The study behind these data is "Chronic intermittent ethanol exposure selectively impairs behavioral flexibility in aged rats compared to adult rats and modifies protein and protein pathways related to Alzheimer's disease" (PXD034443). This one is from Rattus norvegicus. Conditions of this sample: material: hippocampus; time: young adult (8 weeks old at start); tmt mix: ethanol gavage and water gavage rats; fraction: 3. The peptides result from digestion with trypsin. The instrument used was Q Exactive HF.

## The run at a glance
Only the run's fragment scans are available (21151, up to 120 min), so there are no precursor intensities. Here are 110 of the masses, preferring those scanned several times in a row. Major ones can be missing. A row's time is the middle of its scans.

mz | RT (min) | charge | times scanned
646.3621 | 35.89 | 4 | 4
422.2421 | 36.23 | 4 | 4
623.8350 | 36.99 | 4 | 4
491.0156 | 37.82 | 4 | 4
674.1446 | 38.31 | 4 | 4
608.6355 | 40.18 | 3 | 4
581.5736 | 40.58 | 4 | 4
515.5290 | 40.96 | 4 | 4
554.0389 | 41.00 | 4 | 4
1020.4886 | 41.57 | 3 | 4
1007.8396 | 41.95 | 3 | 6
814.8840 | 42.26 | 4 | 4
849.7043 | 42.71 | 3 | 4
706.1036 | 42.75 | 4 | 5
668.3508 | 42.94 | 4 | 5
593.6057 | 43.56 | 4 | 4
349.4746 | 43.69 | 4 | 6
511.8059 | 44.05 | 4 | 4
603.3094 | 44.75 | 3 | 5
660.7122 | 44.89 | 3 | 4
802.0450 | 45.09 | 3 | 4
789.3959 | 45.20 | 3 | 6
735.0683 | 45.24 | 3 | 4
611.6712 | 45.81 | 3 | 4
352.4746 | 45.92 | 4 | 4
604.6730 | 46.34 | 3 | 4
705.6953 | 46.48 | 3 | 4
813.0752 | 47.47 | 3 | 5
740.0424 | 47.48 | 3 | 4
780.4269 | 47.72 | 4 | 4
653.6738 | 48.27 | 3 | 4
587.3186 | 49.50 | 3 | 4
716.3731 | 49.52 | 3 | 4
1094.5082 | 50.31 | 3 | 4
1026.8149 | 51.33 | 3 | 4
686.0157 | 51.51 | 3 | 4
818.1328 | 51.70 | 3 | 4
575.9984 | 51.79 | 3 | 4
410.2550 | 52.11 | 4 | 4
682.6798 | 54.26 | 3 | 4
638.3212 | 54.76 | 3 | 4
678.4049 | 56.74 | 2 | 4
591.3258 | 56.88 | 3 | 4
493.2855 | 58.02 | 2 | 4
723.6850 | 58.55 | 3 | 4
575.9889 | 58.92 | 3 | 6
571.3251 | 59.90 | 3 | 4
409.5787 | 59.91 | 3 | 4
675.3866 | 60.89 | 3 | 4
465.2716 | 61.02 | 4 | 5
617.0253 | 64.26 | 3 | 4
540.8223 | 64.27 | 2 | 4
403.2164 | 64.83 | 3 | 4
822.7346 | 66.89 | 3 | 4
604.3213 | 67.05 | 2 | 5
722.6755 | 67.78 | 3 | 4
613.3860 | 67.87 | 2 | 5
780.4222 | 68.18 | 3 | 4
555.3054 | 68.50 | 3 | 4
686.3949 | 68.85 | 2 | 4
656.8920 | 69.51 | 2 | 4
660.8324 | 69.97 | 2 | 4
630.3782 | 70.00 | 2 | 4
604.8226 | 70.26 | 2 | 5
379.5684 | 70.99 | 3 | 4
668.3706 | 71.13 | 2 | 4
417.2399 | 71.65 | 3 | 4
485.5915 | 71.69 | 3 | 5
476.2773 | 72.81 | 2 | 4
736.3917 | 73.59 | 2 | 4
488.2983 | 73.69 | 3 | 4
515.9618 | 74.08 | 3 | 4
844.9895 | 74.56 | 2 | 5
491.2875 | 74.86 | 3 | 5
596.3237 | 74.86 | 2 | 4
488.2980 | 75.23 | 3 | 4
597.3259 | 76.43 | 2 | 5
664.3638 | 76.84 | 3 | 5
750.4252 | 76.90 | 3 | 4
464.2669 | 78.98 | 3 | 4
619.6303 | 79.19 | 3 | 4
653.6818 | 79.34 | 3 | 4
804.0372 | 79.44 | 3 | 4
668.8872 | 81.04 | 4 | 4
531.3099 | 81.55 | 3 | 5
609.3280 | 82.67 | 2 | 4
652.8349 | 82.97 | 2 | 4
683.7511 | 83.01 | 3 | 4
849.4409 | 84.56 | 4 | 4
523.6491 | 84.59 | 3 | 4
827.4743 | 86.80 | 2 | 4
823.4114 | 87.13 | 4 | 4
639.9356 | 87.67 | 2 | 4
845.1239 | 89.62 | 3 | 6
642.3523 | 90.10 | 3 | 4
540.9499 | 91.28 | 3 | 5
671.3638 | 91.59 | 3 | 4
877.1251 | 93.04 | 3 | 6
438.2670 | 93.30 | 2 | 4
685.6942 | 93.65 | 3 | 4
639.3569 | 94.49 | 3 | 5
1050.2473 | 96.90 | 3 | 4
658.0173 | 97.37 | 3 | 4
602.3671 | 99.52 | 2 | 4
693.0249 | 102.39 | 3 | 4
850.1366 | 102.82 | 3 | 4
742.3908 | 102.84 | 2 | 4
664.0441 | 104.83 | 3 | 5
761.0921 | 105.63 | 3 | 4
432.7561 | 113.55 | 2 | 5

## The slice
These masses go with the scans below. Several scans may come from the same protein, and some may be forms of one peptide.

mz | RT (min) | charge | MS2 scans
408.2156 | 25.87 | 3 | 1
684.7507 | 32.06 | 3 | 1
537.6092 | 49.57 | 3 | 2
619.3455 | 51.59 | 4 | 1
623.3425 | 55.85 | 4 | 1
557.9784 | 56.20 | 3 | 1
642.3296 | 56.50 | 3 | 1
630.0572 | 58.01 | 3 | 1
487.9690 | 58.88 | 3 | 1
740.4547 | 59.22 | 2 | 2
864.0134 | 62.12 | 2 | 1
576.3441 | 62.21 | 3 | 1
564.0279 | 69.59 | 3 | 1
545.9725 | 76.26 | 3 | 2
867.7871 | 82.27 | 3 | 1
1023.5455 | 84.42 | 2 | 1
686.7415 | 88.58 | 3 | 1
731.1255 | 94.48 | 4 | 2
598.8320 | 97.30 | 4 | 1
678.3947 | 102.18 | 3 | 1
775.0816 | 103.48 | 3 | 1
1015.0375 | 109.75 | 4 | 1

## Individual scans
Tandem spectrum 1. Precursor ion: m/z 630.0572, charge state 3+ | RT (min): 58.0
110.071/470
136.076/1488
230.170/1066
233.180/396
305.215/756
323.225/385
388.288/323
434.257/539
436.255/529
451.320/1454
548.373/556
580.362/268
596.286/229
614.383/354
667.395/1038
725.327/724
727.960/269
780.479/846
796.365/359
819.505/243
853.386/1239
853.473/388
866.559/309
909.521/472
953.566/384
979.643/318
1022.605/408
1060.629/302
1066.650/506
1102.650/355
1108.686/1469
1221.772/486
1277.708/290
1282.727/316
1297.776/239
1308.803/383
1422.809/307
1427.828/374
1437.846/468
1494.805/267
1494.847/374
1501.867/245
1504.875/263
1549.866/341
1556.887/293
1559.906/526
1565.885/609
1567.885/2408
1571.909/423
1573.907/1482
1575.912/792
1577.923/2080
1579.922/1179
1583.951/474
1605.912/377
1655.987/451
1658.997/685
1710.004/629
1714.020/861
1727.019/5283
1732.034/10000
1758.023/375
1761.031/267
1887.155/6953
Ion assignments: 305.215 tag ion, 434.257 b1, 451.320 y1, 580.362 y2, 667.395 y3, 727.960 y7^2, 780.479 y4, 866.559 b2, 909.521 y5, 979.643 b3, 1022.605 y6, 1108.686 b4, 1221.772 b5, 1308.803 b6, 1437.846 b7
What it could be:
  [+304.2071]-EK[+304.2071]LELSEK[+304.2071] | 90%
Source protein: A-kinase anchoring protein 9 (Akap9, A0A0G2K548)

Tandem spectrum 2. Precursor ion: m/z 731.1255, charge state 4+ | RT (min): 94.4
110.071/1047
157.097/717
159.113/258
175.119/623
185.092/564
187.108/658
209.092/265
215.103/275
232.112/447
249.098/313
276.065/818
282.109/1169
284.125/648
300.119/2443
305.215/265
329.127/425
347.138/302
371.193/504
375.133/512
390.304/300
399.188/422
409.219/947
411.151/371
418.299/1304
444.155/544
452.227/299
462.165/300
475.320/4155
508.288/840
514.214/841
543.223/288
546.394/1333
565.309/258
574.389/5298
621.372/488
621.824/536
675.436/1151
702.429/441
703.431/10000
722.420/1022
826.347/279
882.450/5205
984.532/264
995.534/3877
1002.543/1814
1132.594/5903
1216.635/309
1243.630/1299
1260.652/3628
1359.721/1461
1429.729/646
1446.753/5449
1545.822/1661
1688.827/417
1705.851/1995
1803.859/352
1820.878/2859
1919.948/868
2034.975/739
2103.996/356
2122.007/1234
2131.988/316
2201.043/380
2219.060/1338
Ion assignments: 110.071 imm H, 157.097 internal GV, 159.113 internal VS-28, 175.119 y1, 185.092 internal PS, 187.108 internal VS, 215.103 internal DV, 276.065 internal DC[+57.0215], 282.109 internal PSD-18, 300.119 internal PSD, 305.215 tag ion, 329.127 internal C[+57.0215]VS-18, 347.138 internal C[+57.0215]VS, 375.133 internal VDC[+57.0215], 390.304 a1, 399.188 internal PSDV, 409.219 y3, 418.299 b1, 452.227 internal SVQH, 462.165 internal DC[+57.0215]VS, 475.320 b2, 508.288 y4, 514.214 internal PSDVD, 546.394 a3, 574.389 b3, 621.372 y5, 621.824 y10-18^2, 675.436 a4, 703.431 b4, 722.420 y6, 882.450 y7, 984.532 b7-18, 995.534 y8, 1002.543 b7, 1132.594 y9, 1216.635 b9, 1243.630 y10-17, 1260.652 y10, 1359.721 y11, 1429.729 y12-17, 1446.753 y12, 1545.822 y13, 1688.827 y14-17, 1705.851 y14, 1803.859 y15-17, 1820.878 y15, 1919.948 y16, 2034.975 y17, 2103.996 y18-18, 2122.007 y18, 2201.043 y19-18, 2219.060 y19
What it could be:
  [+304.2071]-LGVEPSDVDC[+57.0215]VSVQHIC[+57.0215]TIVSFR | 99%
Source protein: Hexokinase-1 (Hk1, P05708)

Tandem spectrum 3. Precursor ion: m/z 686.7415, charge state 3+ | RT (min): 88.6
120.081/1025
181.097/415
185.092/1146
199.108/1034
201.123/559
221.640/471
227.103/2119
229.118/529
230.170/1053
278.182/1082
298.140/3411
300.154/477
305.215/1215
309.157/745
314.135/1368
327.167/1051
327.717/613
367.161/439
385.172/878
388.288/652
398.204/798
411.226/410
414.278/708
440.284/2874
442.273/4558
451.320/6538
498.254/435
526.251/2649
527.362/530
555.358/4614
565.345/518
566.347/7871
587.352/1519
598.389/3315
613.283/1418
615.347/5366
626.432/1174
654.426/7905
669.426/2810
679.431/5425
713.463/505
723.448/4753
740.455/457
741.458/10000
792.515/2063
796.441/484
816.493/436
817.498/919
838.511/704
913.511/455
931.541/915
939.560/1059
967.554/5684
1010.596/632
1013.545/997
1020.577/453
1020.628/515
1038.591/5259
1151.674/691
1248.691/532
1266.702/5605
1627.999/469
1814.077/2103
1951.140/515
Ion assignments: 185.092 internal SP, 199.108 internal PE-28, 201.123 internal LD-28, 221.640 b1^2, 227.103 internal PE, 229.118 internal LD, 278.182 b2^2, 298.140 internal PEA, 300.154 internal ALD, 305.215 tag ion, 314.135 internal SPE, 327.717 b3^2, 385.172 internal SPEA, 411.226 internal PEAL, 414.278 a1, 442.273 b1, 451.320 y1, 526.251 internal PEALD, 527.362 a2, 555.358 b2, 566.347 y2, 626.432 a3, 654.426 b3, 679.431 y3, 713.463 a4, 723.448 b4-18, 741.458 b4, 792.515 y4, 838.511 b5, 939.560 a6, 967.554 b6, 1010.596 a7, 1020.577 b7-18, 1020.628 y6, 1038.591 b7, 1151.674 b8, 1248.691 b9-18, 1266.702 b9
What it could be:
  [+304.2071]-HLVSPEALDLLDK[+304.2071] | 99%
Source protein: Casein kinase II subunit alpha (Csnk2a2, F7FH41)

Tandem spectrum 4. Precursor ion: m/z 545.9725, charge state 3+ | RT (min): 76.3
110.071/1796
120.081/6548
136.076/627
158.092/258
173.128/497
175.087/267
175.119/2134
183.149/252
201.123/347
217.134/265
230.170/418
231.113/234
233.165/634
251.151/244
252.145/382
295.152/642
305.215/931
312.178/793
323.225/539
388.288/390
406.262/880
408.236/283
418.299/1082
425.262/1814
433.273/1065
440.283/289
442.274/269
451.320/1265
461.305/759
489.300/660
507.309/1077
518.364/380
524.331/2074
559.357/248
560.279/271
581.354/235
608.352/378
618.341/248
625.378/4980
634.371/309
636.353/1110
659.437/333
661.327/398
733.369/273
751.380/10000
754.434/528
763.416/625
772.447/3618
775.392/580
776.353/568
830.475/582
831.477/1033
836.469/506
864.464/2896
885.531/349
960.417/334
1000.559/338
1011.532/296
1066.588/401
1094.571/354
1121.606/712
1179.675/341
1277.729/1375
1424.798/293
Ion assignments: 110.071 imm H, 120.081 imm F, 158.092 y1-17, 173.128 internal TV-28, 175.119 y1, 201.123 internal TV, 251.151 internal IH, 295.152 y2-17, 305.215 tag ion, 312.178 y2, 406.262 b1, 408.236 y3-17, 425.262 y3, 489.300 b2-18, 507.309 b2, 524.331 y4, 608.352 a3, 618.341 b3-18, 625.378 y5, 636.353 b3, 733.369 b4-18, 751.380 b4, 754.434 y6-18, 772.447 y6, 836.469 a5, 864.464 b5, 885.531 y7, 1000.559 y8, 1011.532 b6, 1094.571 b7-18
What it could be:
  [+304.2071]-TTEDLFTVIHR | 99%
Source protein: NHS-like 2 (Nhsl2, A0ABK0LAX7)

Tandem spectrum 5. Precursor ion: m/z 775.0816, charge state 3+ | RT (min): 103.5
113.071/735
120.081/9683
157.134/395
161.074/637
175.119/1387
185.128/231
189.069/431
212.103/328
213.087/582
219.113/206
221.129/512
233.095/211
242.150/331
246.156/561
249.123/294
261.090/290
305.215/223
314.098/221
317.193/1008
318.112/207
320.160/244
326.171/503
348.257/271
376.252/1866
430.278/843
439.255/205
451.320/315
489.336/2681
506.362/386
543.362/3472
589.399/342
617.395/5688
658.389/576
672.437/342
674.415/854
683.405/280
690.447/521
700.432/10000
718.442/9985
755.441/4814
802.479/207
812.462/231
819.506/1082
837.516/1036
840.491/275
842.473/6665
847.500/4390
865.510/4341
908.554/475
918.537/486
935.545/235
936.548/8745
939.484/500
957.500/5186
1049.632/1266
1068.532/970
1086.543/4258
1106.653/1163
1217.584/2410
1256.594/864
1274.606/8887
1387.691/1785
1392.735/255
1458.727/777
Ion assignments: 120.081 imm F, 157.134 internal AI-28, 161.074 internal GM-28, 175.119 y1, 185.128 internal AI, 189.069 internal GM, 213.087 internal PD, 219.113 internal FA, 221.129 internal TF-28, 233.095 internal ME-28, 242.150 internal LQ, 246.156 y2, 249.123 internal TF, 261.090 internal ME, 305.215 tag ion, 317.193 y3, 318.112 internal GME, 320.160 internal TFA, 326.171 internal PDL, 348.257 a1, 376.252 b1, 430.278 y4, 439.255 internal PDLL, 489.336 b2, 543.362 y5, 589.399 a3, 617.395 b3, 658.389 y6, 690.447 a4, 700.432 b4-18, 718.442 b4, 755.441 y7, 837.516 a5, 842.473 y8, 847.500 b5-18, 865.510 b5, 908.554 a6, 918.537 b6-18, 936.548 b6, 939.484 y9-18, 957.500 y9, 1049.632 b7, 1068.532 y10-18, 1086.543 y10, 1106.653 b8, 1217.584 y11, 1256.594 y12-18, 1274.606 y12, 1387.691 y13, 1458.727 y14
What it could be:
  [+304.2071]-ALQTFAIGMEDSPDLLAAR | 99%
Source protein: Asparagine synthetase [glutamine-hydrolyzing] (Asns, P49088)

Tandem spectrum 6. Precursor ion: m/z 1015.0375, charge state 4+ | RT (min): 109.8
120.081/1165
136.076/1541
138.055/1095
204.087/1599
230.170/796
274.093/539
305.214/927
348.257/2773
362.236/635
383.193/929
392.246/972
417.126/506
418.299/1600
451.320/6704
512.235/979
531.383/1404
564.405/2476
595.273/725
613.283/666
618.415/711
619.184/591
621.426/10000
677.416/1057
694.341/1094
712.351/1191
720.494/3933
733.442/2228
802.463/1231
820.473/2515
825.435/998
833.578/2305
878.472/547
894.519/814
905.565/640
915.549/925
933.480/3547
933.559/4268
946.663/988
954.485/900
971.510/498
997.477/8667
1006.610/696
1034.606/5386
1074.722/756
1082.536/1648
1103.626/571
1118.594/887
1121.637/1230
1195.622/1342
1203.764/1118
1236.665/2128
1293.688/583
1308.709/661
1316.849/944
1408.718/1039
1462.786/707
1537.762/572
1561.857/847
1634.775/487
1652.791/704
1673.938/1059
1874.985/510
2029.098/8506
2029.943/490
Ion assignments: 136.076 imm Y, 305.214 tag ion, 383.193 internal VPEG, 417.126 internal DGDE, 418.299 b1, 451.320 y1, 512.235 internal PEGVE, 531.383 b2, 564.405 y2, 613.283 internal PEGVET, 618.415 b3, 621.426 y3, 720.494 y4, 733.442 b4, 802.463 b5-18, 820.473 b5, 833.578 y5, 905.565 a6, 915.549 b6-18, 933.559 b6, 946.663 y6, 1006.610 a7, 1034.606 b7, 1074.722 y7, 1103.626 b8-18, 1121.637 b8, 1203.764 y8, 1236.665 b9, 1293.688 b10, 1316.849 y9, 1408.718 b11, 1537.762 b12, 1634.775 b13-18, 1652.791 b13, 2029.943 b16
What it could be:
  [+304.2071]-LLSDSLTSDGDEDYDVPEGVETVIEQLLVGLK[+304.2071] | 99%
Source protein: Tubulin-specific chaperone D (Tbcd, A0A8I5ZJB6)

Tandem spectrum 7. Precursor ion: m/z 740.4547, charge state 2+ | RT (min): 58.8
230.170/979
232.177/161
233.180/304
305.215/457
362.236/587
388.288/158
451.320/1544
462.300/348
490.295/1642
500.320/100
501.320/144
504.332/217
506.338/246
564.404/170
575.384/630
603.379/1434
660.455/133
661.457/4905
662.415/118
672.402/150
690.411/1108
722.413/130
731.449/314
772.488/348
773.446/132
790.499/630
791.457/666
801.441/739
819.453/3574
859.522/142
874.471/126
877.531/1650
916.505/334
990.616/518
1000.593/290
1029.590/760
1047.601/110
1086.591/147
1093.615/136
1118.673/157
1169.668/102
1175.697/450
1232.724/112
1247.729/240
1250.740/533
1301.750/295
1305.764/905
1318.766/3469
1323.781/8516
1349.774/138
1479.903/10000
Ion assignments: 305.215 tag ion, 362.236 b1, 451.320 y1, 462.300 a2, 490.295 b2, 564.404 y2, 575.384 a3, 603.379 b3, 661.457 y3, 662.415 a4, 672.402 b4-18, 690.411 b4, 731.449 precursor-18^2, 772.488 y4-18, 790.499 y4, 791.457 a5, 801.441 b5-18, 819.453 b5, 859.522 y5-18, 877.531 y5, 916.505 b6, 990.616 y6, 1029.590 b7, 1118.673 y7, 1479.903 precursor
What it could be:
  [+304.2071]-GQISEPLK[+304.2071] | 99%
Source protein: Hexokinase-1 (Hk1, P05708)

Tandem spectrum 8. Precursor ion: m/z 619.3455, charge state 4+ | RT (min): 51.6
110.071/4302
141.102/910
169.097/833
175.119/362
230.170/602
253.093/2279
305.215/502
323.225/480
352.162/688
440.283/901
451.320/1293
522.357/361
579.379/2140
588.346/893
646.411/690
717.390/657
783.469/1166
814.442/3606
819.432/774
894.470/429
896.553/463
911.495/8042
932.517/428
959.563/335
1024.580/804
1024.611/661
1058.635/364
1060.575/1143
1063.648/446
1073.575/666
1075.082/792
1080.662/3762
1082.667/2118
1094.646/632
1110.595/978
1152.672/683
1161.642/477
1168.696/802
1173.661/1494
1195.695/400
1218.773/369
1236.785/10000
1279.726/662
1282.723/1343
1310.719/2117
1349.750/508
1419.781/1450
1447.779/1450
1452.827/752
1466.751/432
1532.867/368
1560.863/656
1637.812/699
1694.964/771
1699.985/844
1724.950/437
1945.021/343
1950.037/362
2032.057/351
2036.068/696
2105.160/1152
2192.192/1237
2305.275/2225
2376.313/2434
Ion assignments: -
What it could be: no confident match

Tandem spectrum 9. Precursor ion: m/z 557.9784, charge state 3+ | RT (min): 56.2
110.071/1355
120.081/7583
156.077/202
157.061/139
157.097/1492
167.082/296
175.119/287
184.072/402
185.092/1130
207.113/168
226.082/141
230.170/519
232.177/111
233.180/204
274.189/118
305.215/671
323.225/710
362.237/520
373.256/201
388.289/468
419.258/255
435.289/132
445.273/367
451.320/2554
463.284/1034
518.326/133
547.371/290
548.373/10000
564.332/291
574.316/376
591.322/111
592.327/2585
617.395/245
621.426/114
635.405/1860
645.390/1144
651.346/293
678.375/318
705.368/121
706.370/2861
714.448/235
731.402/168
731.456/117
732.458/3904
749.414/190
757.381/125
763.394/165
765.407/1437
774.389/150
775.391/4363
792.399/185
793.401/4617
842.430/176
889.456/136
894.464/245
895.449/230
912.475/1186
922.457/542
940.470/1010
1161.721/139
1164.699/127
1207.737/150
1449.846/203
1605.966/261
Ion assignments: 120.081 imm F, 157.097 internal PS-28, 167.082 internal PS-18, 185.092 internal PS, 305.215 tag ion, 362.237 b1, 435.289 a2, 445.273 b2-18, 451.320 y1, 463.284 b2, 548.373 y2, 564.332 a3, 574.316 b3-18, 592.327 b3, 617.395 y3-18, 635.405 y3, 678.375 a4, 706.370 b4, 714.448 y4-18, 732.458 y4, 765.407 a5, 775.391 b5-18, 793.401 b5, 912.475 a6, 922.457 b6-18, 940.470 b6
What it could be:
  [+304.2071]-GTENSFPSPK[+304.2071] | 99%
Source protein: Nuclear distribution protein nudE-like 1 (Ndel1, Q78PB6)

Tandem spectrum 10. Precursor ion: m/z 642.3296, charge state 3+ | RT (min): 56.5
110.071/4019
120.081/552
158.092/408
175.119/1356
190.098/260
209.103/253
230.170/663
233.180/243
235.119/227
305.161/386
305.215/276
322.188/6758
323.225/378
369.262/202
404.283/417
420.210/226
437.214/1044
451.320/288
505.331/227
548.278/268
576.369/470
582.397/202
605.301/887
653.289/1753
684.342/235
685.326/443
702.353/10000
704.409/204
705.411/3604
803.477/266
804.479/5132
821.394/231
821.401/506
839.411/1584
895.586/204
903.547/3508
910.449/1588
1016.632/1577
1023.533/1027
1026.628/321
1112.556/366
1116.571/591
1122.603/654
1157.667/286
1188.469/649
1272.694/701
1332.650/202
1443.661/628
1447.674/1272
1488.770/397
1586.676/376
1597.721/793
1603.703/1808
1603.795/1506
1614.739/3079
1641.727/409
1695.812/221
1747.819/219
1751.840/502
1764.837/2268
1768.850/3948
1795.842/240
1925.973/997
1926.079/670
Ion assignments: 120.081 imm F, 158.092 y1-17, 175.119 y1, 305.161 y2-17, 305.215 tag ion, 322.188 y2, 369.262 b1^2, 437.214 y3, 653.289 y5, 895.586 b3, 1026.628 b4, 1157.667 b5, 1188.469 y10, 1272.694 b6, 1488.770 b8, 1603.795 b9
What it could be:
  [+304.2071]-K[+304.2071]TGMMDTDDFR | 99%
Source protein: Actinin, alpha 1 (Actn1, Q6T487)
Another precursor seems to contribute: [+304.2071]-VTAEVVLAHPGGGSTAR, 3+, precursor 642.70. Ions: 505.331 b2, 548.278 y6, 576.369 b3, 605.301 y7, 702.353 y8, 705.411 b4, 804.479 b5, 839.411 y9, 903.547 b6, 910.449 y10, 1016.632 b7, 1023.533 y11, 1122.603 y12

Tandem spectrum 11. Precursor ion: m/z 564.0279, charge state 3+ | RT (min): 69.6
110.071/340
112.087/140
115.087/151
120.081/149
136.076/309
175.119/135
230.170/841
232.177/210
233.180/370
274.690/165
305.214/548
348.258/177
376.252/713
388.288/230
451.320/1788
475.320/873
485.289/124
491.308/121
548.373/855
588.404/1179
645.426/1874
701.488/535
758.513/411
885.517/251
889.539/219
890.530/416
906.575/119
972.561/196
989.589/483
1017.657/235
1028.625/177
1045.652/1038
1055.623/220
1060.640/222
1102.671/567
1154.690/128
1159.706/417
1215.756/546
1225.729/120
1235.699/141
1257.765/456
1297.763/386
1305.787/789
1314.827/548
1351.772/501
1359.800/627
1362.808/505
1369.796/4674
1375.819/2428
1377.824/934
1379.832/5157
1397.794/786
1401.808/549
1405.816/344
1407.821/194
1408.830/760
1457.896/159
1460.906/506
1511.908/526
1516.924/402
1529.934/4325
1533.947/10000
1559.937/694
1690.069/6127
Ion assignments: 112.087 imm R-17, 274.690 y2^2, 305.214 tag ion, 348.258 a1, 376.252 b1, 451.320 y1, 475.320 b2, 548.373 y2, 588.404 b3, 645.426 y3, 701.488 b4, 758.513 b5, 972.561 y6-17, 989.589 y6, 1017.657 a7, 1028.625 b7-17, 1045.652 b7, 1102.671 y7, 1215.756 y8, 1314.827 y9, 1690.069 precursor
What it could be:
  [+304.2071]-AVLIGMRPPK[+304.2071] | 99%
Source protein: La ribonucleoprotein domain family, member 6 (Predicted) (Larp6, A6J549)

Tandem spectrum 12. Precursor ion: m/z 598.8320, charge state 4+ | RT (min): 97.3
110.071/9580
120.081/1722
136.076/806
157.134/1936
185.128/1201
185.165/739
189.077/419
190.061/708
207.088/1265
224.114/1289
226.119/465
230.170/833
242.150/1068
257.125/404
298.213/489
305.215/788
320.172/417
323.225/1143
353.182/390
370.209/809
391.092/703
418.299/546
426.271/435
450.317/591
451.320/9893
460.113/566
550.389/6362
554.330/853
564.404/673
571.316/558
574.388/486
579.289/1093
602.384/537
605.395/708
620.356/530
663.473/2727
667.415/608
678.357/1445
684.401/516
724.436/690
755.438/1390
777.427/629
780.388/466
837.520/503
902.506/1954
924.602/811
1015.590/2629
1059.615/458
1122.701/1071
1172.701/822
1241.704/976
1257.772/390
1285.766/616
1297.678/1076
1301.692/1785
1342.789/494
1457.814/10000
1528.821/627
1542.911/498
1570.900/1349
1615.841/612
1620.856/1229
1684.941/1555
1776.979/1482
Ion assignments: 157.134 a2, 185.128 b2, 298.213 b3, 305.215 tag ion, 370.209 internal LQQ, 391.092 internal C[+57.0215]DD, 426.271 b4, 451.320 y1, 550.389 y2, 554.330 b5, 663.473 y3, 667.415 b6, 724.436 b7, 837.520 b8
What it could be:
  AILQQLGLNSTC[+57.0215]DDSILVK[+304.2071] | 99%
Source protein: Hexokinase-1 (Hk1, P05708)

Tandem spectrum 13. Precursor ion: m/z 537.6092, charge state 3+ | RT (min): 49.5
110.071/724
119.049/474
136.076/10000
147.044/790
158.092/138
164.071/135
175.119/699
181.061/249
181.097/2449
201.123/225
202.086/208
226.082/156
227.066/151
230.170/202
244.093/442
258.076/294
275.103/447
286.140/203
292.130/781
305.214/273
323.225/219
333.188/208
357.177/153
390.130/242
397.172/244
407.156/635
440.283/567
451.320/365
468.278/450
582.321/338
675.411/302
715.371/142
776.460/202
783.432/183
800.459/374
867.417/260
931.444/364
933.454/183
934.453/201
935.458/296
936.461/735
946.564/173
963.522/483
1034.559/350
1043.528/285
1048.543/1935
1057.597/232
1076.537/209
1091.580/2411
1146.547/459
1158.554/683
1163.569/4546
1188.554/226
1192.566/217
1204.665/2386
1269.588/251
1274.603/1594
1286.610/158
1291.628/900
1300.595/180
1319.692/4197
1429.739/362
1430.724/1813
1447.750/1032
Ion assignments: -
What it could be: unidentified

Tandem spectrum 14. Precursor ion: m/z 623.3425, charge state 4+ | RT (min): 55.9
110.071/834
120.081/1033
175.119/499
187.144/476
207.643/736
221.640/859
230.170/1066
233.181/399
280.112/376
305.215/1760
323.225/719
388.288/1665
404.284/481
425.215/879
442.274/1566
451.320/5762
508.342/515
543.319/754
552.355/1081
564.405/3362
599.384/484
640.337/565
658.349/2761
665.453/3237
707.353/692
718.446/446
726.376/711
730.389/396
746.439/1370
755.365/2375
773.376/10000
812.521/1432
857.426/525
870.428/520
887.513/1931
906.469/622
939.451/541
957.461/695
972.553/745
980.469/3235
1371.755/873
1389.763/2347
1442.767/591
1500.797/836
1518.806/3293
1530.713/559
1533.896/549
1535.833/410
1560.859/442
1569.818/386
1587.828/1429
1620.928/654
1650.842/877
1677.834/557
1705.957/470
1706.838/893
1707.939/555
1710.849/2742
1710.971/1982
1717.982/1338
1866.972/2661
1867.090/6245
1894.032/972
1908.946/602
Ion assignments: 110.071 imm H, 120.081 imm F, 221.640 b1^2, 305.215 tag ion, 442.274 b1, 451.320 y1, 543.319 b2, 564.405 y2, 640.337 b3-18, 658.349 b3, 665.453 y3, 746.439 internal PSK[+304.2071]E, 755.365 b4-18, 773.376 b4, 812.521 y4, 870.428 b5, 906.469 internal PSK[+304.2071]EC[+57.0215], 939.451 b6-18, 957.461 b6, 972.553 y5, 1371.755 b7-18, 1389.763 b7, 1500.797 b8-18, 1518.806 b8, 1533.896 y7, 1620.928 y8, 1717.982 y9, 1908.946 b11-18
What it could be:
  [+304.2071]-HTDDPSK[+304.2071]EC[+57.0215]FTLK[+304.2071] | 99%
Source protein: Pleckstrin homology domain-containing family G member 5 (Plekhg5, Q6RFZ7)

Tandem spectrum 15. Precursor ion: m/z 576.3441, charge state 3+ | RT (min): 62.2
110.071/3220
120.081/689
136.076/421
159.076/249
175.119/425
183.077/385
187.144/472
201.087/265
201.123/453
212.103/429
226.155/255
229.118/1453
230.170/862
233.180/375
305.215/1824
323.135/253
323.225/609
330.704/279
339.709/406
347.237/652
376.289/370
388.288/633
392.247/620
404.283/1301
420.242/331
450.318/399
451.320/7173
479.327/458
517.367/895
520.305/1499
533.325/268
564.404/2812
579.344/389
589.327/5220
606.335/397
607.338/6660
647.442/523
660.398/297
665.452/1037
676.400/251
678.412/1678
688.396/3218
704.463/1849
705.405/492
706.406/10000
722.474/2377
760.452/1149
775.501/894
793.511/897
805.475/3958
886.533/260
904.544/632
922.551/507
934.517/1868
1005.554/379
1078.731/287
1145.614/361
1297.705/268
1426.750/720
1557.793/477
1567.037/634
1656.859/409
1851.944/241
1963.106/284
Ion assignments: 159.076 internal GT, 183.077 internal EA-18, 201.087 internal EA, 201.123 internal VE-28, 229.118 internal VE, 305.215 tag ion, 392.247 b1, 451.320 y1, 520.305 b2, 564.404 y2, 579.344 a3, 589.327 b3-18, 607.338 b3, 647.442 y3-18, 665.452 y3, 678.412 a4, 688.396 b4-18, 704.463 y4-18, 706.406 b4, 722.474 y4, 775.501 y5-18, 793.511 y5, 805.475 b5, 904.544 y6-18, 922.551 y6, 934.517 b6, 1005.554 b7, 1145.614 b9-18
What it could be:
  [+304.2071]-SQSVVEAGTLK[+304.2071] | 99%
Source protein: Clavesin-1 (Clvs1, A6JFQ6)

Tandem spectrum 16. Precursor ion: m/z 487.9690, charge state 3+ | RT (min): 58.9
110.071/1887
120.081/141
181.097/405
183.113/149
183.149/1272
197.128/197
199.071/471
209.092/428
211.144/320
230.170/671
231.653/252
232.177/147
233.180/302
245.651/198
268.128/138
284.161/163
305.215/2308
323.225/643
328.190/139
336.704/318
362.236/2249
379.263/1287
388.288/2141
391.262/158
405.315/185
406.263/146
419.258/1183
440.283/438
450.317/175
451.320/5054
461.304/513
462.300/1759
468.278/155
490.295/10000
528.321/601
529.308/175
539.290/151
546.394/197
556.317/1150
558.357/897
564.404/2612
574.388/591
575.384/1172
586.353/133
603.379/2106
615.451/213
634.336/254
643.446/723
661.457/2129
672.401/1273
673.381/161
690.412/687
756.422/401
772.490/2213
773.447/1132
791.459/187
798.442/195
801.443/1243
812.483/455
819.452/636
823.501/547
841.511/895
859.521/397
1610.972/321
Ion assignments: -
What it could be: no peptide assigned

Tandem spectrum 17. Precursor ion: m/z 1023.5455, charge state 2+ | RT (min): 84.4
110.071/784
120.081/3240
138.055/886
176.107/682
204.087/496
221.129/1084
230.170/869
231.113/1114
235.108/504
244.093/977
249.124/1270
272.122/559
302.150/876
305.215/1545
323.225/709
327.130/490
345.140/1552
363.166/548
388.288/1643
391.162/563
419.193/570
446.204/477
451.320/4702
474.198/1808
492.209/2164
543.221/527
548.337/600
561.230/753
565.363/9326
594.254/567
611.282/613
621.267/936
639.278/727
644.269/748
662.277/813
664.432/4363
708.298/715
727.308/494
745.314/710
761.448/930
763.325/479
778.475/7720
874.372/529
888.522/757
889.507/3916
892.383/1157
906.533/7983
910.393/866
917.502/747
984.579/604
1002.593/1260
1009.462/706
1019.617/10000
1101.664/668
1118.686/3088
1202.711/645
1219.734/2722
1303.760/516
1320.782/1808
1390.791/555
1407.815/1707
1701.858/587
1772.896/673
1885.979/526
Ion assignments: 120.081 imm F, 221.129 a2, 231.113 b2-18, 235.108 internal FS, 244.093 internal AGD, 249.124 b2, 302.150 b3-18, 305.215 tag ion, 345.140 internal TAGD, 391.162 internal AGDF, 451.320 y1, 474.198 b5-18, 492.209 b5, 548.337 y2-17, 565.363 y2, 611.282 a6, 621.267 b6-18, 639.278 b6, 664.432 y3, 708.298 b7-18, 761.448 y4-17, 778.475 y4, 889.507 y5-17, 906.533 y5, 910.393 b9-18, 1002.593 y6-17, 1009.462 b10-18, 1019.617 y6, 1101.664 y7-17, 1118.686 y7, 1202.711 y8-17, 1219.734 y8, 1303.760 y9-17, 1320.782 y9, 1390.791 y10-17, 1407.815 y10
What it could be:
  FTAGDFSTTVIQNVNK[+304.2071] | 99%
Source protein: V-type proton ATPase subunit D (Atp6v1d, A0A8I6A161)

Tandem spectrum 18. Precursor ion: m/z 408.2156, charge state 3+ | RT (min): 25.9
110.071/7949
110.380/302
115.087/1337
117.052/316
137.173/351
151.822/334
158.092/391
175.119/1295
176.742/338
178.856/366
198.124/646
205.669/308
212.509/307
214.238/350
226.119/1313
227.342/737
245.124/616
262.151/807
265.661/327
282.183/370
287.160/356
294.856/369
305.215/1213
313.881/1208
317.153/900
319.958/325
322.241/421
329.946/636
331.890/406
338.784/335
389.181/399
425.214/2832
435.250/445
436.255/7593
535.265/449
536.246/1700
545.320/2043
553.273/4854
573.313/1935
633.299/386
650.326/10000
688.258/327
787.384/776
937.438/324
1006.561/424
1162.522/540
Ion assignments: 110.071 imm H, 158.092 y1-17, 175.119 y1, 198.124 internal PQ-28, 226.119 internal PQ, 245.124 y2-17, 262.151 y2, 287.160 b2^2, 305.215 tag ion, 317.153 y5-17^2, 389.181 internal PQY, 425.214 y3, 436.255 b1, 535.265 y4-18, 536.246 y4-17, 545.320 a2, 553.273 y4, 573.313 b2, 633.299 y5-17, 650.326 y5, 787.384 y6
What it could be:
  [+304.2071]-MHPQYSR | 99%
Source protein: Hexokinase-1 (Hk1, P05708)

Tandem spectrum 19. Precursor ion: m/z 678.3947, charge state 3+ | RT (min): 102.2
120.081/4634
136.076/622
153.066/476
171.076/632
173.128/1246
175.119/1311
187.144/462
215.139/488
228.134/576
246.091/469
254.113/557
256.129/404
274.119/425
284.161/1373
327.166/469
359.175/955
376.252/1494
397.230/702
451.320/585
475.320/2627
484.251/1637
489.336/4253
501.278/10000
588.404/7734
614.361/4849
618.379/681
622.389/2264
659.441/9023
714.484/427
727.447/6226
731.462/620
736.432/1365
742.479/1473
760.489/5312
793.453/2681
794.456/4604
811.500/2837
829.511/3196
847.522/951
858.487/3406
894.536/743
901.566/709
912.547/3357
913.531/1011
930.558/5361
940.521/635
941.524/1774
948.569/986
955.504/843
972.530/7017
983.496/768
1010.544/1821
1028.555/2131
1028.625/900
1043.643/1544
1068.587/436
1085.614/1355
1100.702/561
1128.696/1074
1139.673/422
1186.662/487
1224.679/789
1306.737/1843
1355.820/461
Ion assignments: 175.119 y1, 187.144 internal TL-28, 215.139 internal TL, 228.134 internal LN, 246.091 internal NM, 256.129 internal PSA, 327.166 internal PSAA, 359.175 internal LNM, 376.252 b1, 484.251 y5-17, 489.336 b2, 501.278 y5, 588.404 b3, 614.361 y6, 659.441 b4, 727.447 y7, 742.479 b5-18, 760.489 b5, 829.511 b6-18, 847.522 b6, 858.487 y8, 930.558 b7-18, 948.569 b7, 955.504 y9-17, 972.530 y9, 1043.643 b8-18, 1068.587 y10-17, 1085.614 y10, 1186.662 y11, 1306.737 b10
What it could be:
  [+304.2071]-AIVATSTLNMLIPSAAR | 99%
Source protein: Vesicular glutamate transporter 1 (Slc17a7, Q62634)

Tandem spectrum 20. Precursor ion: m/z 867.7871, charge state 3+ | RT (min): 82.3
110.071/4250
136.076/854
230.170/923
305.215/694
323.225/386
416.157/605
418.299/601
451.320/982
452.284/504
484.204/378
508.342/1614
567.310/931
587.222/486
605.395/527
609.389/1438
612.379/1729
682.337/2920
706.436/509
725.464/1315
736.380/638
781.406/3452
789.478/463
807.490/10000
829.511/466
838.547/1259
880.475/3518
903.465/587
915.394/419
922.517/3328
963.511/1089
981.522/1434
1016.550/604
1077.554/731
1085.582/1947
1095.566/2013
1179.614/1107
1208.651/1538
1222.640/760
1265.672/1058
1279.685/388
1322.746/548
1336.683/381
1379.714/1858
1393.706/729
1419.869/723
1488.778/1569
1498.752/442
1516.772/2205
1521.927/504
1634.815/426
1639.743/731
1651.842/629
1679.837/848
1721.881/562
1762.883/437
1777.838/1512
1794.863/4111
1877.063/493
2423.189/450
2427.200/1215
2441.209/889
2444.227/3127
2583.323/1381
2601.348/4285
Ion assignments: 110.071 imm H, 136.076 imm Y, 305.215 tag ion, 416.157 internal HYD, 451.320 y1, 452.284 b1, 508.342 y2, 567.310 b2, 609.389 y3, 682.337 b3, 781.406 b4, 789.478 y5-18, 807.490 y5, 880.475 b5, 922.517 y6, 963.511 b6-18, 981.522 b6, 1077.554 b7-18, 1085.582 y7, 1095.566 b7, 1208.651 b8, 1222.640 y8, 1265.672 b9, 1336.683 y9, 1379.714 b10, 1393.706 y10, 1488.778 y11-18, 1498.752 b11-18, 1516.772 b11, 1651.842 a12, 1679.837 b12, 1721.881 y13, 1777.838 b13-17, 1794.863 b13, 2601.348 precursor
What it could be:
  [+304.2071]-FDDVVTNLGNHYDPTTGK[+304.2071] | 99%
Source protein: Adiponectin i (C1ql2, A0A9K3Y724)

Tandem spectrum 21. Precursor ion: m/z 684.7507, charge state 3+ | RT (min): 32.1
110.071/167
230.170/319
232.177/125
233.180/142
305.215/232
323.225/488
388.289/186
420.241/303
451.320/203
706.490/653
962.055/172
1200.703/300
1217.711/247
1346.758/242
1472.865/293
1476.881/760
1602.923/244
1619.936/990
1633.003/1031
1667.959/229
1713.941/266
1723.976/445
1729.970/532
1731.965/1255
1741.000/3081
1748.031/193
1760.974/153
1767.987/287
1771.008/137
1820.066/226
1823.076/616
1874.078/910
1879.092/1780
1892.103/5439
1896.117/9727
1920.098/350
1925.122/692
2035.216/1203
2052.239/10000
Ion assignments: 110.071 imm H, 305.215 tag ion, 420.241 b1, 451.320 y1, 706.490 y3, 1200.703 y7, 1217.711 b5, 1346.758 b6, 1633.003 y8, 2052.239 precursor
What it could be:
  [+304.2071]-DK[+304.2071]HVEEVRK[+304.2071] | 90%
Source protein: Stathmin (Stmn1, P13668)

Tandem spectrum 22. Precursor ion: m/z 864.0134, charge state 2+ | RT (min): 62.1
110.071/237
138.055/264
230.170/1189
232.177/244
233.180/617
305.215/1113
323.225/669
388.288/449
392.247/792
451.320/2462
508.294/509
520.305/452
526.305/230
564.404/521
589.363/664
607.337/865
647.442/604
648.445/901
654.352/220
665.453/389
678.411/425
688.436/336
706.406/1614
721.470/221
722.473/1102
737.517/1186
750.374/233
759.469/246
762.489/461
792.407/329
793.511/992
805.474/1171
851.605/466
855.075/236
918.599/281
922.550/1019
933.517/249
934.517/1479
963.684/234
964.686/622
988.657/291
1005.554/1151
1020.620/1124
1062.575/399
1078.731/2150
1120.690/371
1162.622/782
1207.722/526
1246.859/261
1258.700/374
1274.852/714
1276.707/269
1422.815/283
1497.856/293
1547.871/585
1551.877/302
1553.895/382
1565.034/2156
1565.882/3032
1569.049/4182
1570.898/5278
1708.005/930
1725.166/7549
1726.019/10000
The same neutral mass as scan 15, in a different charge state and at about the same time. The peaks in common include that scan's b6, b7, y1, y2, y3, y4, y5 and y6.
Ion assignments: 305.215 tag ion, 392.247 b1, 451.320 y1, 520.305 b2, 564.404 y2, 607.337 b3, 647.442 y3-18, 665.453 y3, 678.411 a4, 706.406 b4, 722.473 y4, 793.511 y5, 805.474 b5, 922.550 y6, 934.517 b6, 1005.554 b7, 1062.575 b8, 1120.690 y8, 1207.722 y9, 1258.700 b10-18, 1276.707 b10
What it could be:
  [+304.2071]-SQSVVEAGTLK[+304.2071] | 99%
Source protein: Clavesin-1 (Clvs1, A6JFQ6)

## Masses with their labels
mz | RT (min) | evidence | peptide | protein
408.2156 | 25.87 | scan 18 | [+304.2071]-MHPQYSR | Hk1
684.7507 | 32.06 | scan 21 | [+304.2071]-DK[+304.2071]HVEEVRK[+304.2071] | Stmn1
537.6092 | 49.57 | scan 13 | unknown | -
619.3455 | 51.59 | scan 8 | unknown | -
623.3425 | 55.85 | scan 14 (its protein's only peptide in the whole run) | [+304.2071]-HTDDPSK[+304.2071]EC[+57.0215]FTLK[+304.2071] | Plekhg5 (rests on one peptide)
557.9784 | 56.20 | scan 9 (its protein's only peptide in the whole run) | [+304.2071]-GTENSFPSPK[+304.2071] | Ndel1 (rests on one peptide)
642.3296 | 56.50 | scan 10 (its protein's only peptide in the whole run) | [+304.2071]-K[+304.2071]TGMMDTDDFR | Actn1 (rests on one peptide)
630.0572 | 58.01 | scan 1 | [+304.2071]-EK[+304.2071]LELSEK[+304.2071] | Akap9
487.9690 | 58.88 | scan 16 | unknown | -
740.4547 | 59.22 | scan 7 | [+304.2071]-GQISEPLK[+304.2071] | Hk1
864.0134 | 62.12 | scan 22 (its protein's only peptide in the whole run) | [+304.2071]-SQSVVEAGTLK[+304.2071] | Clvs1 (rests on one peptide)
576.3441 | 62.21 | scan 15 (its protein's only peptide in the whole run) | [+304.2071]-SQSVVEAGTLK[+304.2071] | Clvs1 (rests on one peptide)
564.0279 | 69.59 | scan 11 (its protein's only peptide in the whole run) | [+304.2071]-AVLIGMRPPK[+304.2071] | Larp6 (rests on one peptide)
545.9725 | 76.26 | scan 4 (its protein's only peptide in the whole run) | [+304.2071]-TTEDLFTVIHR | Nhsl2 (rests on one peptide)
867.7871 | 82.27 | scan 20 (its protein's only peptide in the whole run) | [+304.2071]-FDDVVTNLGNHYDPTTGK[+304.2071] | C1ql2 (rests on one peptide)
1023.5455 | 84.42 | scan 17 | FTAGDFSTTVIQNVNK[+304.2071] | Atp6v1d
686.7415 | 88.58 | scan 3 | [+304.2071]-HLVSPEALDLLDK[+304.2071] | Csnk2a2
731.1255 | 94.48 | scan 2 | [+304.2071]-LGVEPSDVDC[+57.0215]VSVQHIC[+57.0215]TIVSFR | Hk1
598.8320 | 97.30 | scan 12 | AILQQLGLNSTC[+57.0215]DDSILVK[+304.2071] | Hk1
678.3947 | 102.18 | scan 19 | [+304.2071]-AIVATSTLNMLIPSAAR | Slc17a7
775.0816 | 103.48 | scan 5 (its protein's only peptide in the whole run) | [+304.2071]-ALQTFAIGMEDSPDLLAAR | Asns (rests on one peptide)
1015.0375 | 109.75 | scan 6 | [+304.2071]-LLSDSLTSDGDEDYDVPEGVETVIEQLLVGLK[+304.2071] | Tbcd

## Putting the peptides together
- Scans 2, 7, 12 and 18: 4 peptides of Hexokinase-1 (Hk1, P05708). These scans cover residues 359-381, 419-425, 770-777 and 802-820 of its 918 residues.